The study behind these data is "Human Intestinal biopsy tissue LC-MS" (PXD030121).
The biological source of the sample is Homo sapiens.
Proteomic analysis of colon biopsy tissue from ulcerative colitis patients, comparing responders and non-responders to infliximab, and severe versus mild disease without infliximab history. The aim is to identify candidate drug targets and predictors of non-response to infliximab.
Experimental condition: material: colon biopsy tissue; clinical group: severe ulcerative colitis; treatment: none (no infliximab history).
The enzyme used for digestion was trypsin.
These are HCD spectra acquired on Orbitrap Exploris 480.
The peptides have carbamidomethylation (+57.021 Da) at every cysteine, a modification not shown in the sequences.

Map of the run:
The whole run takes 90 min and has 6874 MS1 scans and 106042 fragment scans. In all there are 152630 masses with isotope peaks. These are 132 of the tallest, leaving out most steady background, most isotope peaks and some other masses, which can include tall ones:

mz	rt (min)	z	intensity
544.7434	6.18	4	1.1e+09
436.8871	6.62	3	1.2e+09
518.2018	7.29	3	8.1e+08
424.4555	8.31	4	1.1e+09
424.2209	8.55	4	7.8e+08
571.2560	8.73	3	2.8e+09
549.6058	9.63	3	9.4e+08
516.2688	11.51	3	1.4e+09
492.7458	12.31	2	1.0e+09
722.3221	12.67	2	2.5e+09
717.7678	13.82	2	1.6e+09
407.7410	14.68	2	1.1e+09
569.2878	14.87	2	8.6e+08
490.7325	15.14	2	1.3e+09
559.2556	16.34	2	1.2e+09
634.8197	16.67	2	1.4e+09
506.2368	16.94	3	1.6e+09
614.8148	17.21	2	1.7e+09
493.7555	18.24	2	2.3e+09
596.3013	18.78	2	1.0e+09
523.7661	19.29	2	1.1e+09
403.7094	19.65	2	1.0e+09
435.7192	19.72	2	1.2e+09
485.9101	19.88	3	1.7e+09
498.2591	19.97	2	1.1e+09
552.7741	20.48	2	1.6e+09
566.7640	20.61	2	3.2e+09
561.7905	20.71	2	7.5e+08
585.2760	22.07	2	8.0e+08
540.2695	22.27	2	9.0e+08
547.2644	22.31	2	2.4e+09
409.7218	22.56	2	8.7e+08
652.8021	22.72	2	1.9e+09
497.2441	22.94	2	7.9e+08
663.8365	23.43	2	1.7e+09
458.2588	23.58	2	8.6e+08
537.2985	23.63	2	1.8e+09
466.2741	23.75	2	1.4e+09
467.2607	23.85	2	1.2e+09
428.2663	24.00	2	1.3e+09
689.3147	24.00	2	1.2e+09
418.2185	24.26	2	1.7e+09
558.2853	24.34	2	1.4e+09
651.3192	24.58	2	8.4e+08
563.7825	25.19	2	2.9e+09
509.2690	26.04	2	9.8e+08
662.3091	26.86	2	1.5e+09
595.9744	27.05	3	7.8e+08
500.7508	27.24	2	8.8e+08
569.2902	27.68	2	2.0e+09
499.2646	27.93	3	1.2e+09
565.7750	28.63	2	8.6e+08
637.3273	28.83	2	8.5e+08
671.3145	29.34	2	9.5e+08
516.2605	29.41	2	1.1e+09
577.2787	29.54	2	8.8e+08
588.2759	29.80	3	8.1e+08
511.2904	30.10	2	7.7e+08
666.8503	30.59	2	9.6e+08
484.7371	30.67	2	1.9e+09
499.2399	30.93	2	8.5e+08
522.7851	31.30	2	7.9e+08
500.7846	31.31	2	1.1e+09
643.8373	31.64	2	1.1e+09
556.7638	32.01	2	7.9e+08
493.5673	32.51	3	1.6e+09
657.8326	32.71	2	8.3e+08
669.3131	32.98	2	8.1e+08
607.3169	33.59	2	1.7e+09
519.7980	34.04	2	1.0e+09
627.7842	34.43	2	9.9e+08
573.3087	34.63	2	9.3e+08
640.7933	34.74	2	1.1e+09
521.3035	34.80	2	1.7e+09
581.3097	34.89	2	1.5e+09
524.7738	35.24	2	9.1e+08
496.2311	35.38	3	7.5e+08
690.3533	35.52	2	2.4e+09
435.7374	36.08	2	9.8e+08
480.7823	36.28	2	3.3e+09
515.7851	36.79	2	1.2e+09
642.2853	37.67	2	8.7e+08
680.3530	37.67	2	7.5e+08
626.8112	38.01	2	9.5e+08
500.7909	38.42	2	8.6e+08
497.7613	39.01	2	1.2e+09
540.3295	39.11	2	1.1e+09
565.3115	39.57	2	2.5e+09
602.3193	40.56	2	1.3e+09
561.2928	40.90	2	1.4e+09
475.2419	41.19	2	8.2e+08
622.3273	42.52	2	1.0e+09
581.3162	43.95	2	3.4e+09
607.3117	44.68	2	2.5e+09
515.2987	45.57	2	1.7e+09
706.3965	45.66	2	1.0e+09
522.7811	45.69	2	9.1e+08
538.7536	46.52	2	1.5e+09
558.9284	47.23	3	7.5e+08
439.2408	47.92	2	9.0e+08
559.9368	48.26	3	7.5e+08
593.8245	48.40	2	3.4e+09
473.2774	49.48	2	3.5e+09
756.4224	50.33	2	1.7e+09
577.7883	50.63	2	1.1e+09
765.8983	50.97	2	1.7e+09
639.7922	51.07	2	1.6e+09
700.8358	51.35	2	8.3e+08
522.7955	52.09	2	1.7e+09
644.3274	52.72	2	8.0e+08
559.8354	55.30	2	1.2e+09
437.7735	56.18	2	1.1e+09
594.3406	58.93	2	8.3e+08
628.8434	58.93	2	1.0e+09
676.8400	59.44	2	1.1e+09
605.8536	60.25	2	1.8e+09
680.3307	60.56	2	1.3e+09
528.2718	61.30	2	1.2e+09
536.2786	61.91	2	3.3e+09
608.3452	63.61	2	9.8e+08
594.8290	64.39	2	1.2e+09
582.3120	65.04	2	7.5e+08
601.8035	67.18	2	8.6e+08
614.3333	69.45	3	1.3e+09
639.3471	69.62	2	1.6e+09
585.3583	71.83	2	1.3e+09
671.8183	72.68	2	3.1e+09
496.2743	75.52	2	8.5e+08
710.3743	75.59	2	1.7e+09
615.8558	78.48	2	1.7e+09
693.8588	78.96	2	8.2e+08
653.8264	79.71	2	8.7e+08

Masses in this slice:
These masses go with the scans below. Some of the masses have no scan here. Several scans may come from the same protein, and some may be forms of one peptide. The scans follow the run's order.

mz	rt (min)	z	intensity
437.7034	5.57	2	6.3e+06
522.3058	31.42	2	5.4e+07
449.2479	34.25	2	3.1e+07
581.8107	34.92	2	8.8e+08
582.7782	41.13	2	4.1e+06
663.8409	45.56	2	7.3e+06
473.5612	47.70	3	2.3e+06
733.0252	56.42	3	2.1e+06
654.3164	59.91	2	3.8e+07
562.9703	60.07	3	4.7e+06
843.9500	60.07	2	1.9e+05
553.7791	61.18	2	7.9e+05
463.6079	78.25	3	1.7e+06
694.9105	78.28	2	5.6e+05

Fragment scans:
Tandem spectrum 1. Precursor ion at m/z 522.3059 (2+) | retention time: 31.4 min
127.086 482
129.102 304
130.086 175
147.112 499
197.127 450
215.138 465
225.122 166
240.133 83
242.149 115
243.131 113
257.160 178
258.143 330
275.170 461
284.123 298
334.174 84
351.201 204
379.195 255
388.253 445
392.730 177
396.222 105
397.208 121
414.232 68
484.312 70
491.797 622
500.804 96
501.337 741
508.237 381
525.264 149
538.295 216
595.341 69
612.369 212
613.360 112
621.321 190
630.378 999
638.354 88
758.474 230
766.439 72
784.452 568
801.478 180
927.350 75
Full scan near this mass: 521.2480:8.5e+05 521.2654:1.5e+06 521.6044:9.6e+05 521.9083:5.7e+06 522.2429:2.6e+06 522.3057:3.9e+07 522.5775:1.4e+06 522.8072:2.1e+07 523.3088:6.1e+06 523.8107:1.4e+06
Peptide call: ELK[Carbamyl]ELIQK, 90%
Peak assignments: y1-H2O 129.102, y1-NH3 130.086, y1 147.112, a2 215.138, b2-H2O 225.122, internal-IQ 242.149, b2 243.131, y2-H2O 257.160, y2-NH3 258.143, y2 275.170, y3 388.253, y6-NH3²⁺ 392.730, b3-H2O 396.222, b3-NH3 397.208, b3 414.232, y4-NH3 484.312, y4 501.337, b4-H2O 525.264, y5-H2O 612.369, y5 630.378, y6-NH3 784.452, y6 801.478

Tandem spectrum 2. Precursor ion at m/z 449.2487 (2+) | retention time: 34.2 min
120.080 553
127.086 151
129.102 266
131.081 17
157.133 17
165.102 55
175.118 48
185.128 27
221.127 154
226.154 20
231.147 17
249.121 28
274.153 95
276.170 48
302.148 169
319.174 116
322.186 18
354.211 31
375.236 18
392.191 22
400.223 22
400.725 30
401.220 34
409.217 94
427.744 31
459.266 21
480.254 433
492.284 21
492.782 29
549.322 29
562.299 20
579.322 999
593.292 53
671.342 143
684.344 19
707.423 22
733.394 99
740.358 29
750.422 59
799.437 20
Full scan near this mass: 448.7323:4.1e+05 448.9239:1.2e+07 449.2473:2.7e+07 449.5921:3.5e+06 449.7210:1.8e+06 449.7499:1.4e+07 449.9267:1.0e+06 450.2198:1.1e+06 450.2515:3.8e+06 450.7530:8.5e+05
Peptide call: FK[Carbamyl]VASFR, 90%
Peak assignments: immonium F 120.080, y1 175.118, b2-NH3 302.148, b2 319.174, y2 322.186, y3-NH3 392.191, b3-NH3 401.220, y3 409.217, y4 480.254, y5-NH3 562.299, y5 579.322, y6-NH3 733.394, y6 750.422

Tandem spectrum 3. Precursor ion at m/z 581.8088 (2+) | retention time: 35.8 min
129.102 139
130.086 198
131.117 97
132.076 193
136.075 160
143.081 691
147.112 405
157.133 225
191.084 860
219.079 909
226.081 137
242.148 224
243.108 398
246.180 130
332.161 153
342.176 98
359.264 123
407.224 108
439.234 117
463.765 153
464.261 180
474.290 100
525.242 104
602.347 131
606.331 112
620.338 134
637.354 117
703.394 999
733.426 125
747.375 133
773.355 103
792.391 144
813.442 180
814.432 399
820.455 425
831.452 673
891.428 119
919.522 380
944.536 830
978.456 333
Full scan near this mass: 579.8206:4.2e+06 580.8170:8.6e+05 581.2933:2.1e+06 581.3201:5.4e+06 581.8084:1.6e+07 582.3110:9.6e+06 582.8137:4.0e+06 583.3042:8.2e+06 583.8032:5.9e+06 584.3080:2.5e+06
Peptide call: SMLQTQDLVK, 99%
Peak assignments: y1-H2O 129.102, y1-NH3 130.086, y1 147.112, a2 191.084, b2 219.079, internal-LQ 242.148, y2 246.180, b3 332.161, y3 359.264, y7-H2O²⁺ 407.224, y8-H2O²⁺ 463.765, y8-NH3²⁺ 464.261, y4 474.290, y5 602.347, y6 703.394, y7-H2O 813.442, y7-NH3 814.432, y7 831.452, y8 944.536

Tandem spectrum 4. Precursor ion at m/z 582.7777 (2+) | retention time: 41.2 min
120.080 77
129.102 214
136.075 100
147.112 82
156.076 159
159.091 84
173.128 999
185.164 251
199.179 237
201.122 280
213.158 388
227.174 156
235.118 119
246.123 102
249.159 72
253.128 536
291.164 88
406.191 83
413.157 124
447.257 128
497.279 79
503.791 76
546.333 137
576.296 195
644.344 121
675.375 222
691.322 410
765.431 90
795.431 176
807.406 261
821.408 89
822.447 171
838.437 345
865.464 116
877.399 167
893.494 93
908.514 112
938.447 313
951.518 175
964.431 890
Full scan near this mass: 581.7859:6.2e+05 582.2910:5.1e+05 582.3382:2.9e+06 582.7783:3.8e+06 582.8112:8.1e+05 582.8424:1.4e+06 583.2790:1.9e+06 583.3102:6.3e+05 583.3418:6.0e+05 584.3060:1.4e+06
Peptide call: SISWDGLDSGK, 99%
Peak assignments: y1-H2O 129.102, y1 147.112, immonium W 159.091, a2 173.128, b2 201.122, y3 291.164, y4 406.191, y6 576.296, y7 691.322, y8 877.399, y9 964.431

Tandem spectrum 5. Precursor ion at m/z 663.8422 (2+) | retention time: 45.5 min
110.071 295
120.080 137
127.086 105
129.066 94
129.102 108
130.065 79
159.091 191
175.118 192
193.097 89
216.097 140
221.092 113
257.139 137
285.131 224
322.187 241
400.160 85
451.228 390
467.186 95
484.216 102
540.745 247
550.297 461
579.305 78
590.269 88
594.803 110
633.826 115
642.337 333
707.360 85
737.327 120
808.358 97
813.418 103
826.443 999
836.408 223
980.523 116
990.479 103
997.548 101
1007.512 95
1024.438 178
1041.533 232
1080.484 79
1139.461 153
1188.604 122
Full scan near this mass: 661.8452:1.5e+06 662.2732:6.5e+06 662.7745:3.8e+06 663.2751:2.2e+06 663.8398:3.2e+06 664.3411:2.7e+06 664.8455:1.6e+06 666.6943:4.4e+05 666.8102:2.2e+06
Peptide call: GASNK[Carbamyl]YLVEFR, 90%
Peak assignments: immonium F 120.080, b2 129.066, y1 175.118, b3 216.097, y2 322.187, y3 451.228, b5-NH3 484.216, y4 550.297, y6 826.443, y7-NH3 980.523, y7 997.548

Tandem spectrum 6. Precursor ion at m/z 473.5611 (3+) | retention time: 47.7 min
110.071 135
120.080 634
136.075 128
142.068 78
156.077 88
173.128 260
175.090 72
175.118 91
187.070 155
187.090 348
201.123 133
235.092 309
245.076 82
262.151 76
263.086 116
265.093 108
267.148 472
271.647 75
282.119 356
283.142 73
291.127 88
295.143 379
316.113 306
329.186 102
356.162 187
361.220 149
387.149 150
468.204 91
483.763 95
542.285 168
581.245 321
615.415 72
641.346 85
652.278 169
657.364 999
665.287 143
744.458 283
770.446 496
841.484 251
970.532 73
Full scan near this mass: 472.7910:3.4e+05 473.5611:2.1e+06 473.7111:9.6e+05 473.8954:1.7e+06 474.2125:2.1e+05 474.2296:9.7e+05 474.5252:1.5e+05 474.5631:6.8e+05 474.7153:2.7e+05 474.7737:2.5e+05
Peptide call: MMADEALGS[Dehydrated]GLVSR, 85%
Peak assignments: y1 175.118, a2 235.092, b2-H2O 245.076, y2 262.151, b2 263.086, b3-H2O 316.113, y7²⁺ 329.186, y3 361.220, internal-ADEA 387.149, y7 657.364, y8 770.446, y9 841.484, y10 970.532

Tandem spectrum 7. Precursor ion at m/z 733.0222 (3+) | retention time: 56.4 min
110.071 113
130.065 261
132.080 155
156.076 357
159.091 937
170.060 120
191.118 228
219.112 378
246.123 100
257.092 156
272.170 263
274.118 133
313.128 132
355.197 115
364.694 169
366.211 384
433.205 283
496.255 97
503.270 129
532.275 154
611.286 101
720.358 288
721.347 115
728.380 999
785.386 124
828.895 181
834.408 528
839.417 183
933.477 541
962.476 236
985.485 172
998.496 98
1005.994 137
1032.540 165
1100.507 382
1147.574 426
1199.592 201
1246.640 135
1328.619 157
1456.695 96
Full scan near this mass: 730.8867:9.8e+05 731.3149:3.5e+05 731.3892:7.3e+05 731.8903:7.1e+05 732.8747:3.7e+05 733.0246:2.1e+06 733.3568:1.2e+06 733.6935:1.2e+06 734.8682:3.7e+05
Peptide call: WSGPLSLQEVDEQPQHPLH, 99%
Peak assignments: immonium H 110.071, y1 156.076, immonium W 159.091, a2 246.123, b2 274.118, b3-H2O 313.128, internal-SGPL 355.197, y6²⁺ 364.694, y3 366.211, y4 503.270, y6 728.380, y13²⁺ 785.386, y14²⁺ 828.895, y7-NH3 839.417, y17²⁺ 962.476, y8 985.485, b9 998.496, y18²⁺ 1005.994, y9 1100.507, y10 1199.592, y11 1328.619, y12 1456.695

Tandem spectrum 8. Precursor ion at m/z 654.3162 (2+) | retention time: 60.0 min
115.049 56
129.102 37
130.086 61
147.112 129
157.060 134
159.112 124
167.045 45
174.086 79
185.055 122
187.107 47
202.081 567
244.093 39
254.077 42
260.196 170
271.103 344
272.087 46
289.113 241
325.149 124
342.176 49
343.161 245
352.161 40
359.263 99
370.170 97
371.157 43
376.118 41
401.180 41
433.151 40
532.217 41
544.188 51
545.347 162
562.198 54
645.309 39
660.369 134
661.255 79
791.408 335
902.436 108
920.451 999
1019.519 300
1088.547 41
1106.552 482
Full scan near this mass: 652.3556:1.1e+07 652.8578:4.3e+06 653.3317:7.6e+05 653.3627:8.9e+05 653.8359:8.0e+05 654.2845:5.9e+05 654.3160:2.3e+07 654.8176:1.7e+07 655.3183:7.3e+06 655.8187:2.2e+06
Peptide call: SNSVEMDWVLK, 99%
Peak assignments: y1-H2O 129.102, y1-NH3 130.086, y1 147.112, internal-SV-CO 159.112, a2 174.086, b2-NH3 185.055, internal-SV 187.107, b2 202.081, y2 260.196, b3-H2O 271.103, b3-NH3 272.087, b3 289.113, y3 359.263, b4-H2O 370.170, b4-NH3 371.157, internal-EMD 376.118, internal-DWV 401.180, internal-MDW 433.151, internal-MDWV 532.217, y4 545.347, internal-EMDW 562.198, precursor-H2O²⁺ 645.309, y5 660.369, y6 791.408, y7-H2O 902.436, y7 920.451, y8 1019.519, y9-H2O 1088.547, y9 1106.552

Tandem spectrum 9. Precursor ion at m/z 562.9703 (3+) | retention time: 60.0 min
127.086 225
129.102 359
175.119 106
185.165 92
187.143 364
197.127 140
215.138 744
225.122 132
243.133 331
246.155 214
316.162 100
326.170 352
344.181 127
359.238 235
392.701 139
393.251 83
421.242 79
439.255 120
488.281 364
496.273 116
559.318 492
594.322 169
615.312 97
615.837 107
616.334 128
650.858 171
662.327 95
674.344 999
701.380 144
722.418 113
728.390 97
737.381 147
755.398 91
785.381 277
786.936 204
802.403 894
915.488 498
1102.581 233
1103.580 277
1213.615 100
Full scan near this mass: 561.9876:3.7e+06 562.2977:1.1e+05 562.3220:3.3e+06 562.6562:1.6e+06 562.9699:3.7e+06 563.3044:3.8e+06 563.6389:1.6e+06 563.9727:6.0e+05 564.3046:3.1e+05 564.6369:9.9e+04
Peptide call: ELTIGSK[Carbamyl]LQDAEIAR, 90%
Peak assignments: y1 175.119, a2 215.138, b2-H2O 225.122, b2 243.133, y2 246.155, internal-GSK[Carbamyl] 316.162, b3-H2O 326.170, b3 344.181, y3 359.238, y7-H2O²⁺ 392.701, b4-H2O 439.255, y4 488.281, b5-H2O 496.273, y5 559.318, y6 674.344, b7-NH3 755.398, y7-NH3 785.381, y7 802.403, y8 915.488, y11-NH3 1213.615

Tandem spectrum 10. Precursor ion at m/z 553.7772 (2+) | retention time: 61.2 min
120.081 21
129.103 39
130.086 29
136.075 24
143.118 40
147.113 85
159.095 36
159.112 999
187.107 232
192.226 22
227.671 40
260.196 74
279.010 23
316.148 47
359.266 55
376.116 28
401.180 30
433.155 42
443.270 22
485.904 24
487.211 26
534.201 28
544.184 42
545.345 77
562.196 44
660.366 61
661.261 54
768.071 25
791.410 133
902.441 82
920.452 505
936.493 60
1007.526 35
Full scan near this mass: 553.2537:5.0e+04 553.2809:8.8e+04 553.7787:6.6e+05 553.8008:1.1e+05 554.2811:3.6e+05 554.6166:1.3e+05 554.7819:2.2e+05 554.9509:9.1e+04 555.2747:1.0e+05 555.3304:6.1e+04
Compared with scan 8, the neutral mass is about 201.08 Da lighter. Recurring here: that scan's y1, y2, y3, y4, y5, y6 and y7.
Peptide call: SVEMDWVLK, 99%
Peak assignments: y1-H2O 129.103, y1-NH3 130.086, y1 147.113, a2 159.112, b2 187.107, y2 260.196, b3 316.148, y3 359.266, internal-EMD 376.116, internal-DWV 401.180, internal-MDW 433.155, y4 545.345, internal-EMDW 562.196, y5 660.366, y6 791.410, y7-H2O 902.441, y7 920.452

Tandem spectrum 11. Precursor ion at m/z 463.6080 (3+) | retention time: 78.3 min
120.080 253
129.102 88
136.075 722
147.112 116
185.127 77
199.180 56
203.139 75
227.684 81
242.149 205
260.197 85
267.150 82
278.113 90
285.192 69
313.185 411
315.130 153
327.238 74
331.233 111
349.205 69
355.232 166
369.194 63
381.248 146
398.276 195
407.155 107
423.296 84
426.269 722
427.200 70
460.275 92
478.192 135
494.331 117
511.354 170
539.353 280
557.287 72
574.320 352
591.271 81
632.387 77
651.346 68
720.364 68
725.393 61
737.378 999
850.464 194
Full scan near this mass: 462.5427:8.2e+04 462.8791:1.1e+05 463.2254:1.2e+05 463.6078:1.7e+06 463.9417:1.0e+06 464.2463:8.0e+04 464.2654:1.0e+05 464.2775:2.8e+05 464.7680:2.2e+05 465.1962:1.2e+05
Peptide call: LGALALIYNEALK, 99%
Peak assignments: y1-H2O 129.102, immonium Y 136.075, y1 147.112, internal-AL 185.127, b3 242.149, y2 260.197, internal-YN 278.113, internal-GALA 313.185, internal-NEA 315.130, a4 327.238, y3 331.233, b4 355.232, y6²⁺ 369.194, a5 398.276, internal-YNE 407.155, b5 426.269, y4 460.275, internal-YNEA 478.192, a6 511.354, b6 539.353, y5-NH3 557.287, y5 574.320, y6 737.378, y7 850.464

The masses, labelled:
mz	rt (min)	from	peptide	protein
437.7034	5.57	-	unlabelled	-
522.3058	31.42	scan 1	ELK[Carbamyl]ELIQK	S100A6 (or a close relative)
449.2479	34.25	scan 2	FK[Carbamyl]VASFR	PEBP1
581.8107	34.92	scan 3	SMLQTQDLVK	ECH1
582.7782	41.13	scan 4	SISWDGLDSGK	PEBP1
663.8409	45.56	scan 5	GASNK[Carbamyl]YLVEFR	ADRM1
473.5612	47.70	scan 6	MMADEALGS[Dehydrated]GLVSR	ECH1
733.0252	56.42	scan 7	WSGPLSLQEVDEQPQHPLH	PEBP1
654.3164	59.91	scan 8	SNSVEMDWVLK	HNRNPH2
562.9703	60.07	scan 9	ELTIGSK[Carbamyl]LQDAEIAR	S100A6
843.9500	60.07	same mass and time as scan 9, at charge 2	ELTIGSK[Carbamyl]LQDAEIAR	S100A6
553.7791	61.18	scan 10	SVEMDWVLK	HNRNPH2
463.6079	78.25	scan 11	LGALALIYNEALK	S100A6
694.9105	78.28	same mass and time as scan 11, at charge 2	LGALALIYNEALK	S100A6

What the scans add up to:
- Scans 1, 9 and 11: 3 peptides of Protein S100-A6 (S100A6, P06703). These scans cover residues 33-55 and 77-89 of its 90 residues. 1 of the peptides could also come from a close relative.
- Scans 2, 4 and 7: 3 peptides of Phosphatidylethanolamine-binding protein 1 (PEBP1, P30086). These scans cover residues 8-26, 52-62 and 149-155 of its 187 residues.
- Scans 3 and 6: 2 peptides of Delta(3,5)-Delta(2,4)-dienoyl-CoA isomerase, mitochondrial (ECH1, Q13011). These scans cover residues 232-245 and 300-309 of its 328 residues.
- Scans 8 and 10: 2 peptides of Heterogeneous nuclear ribonucleoprotein H2 (HNRNPH2, P55795). These scans cover residues 88-98 of its 449 residues.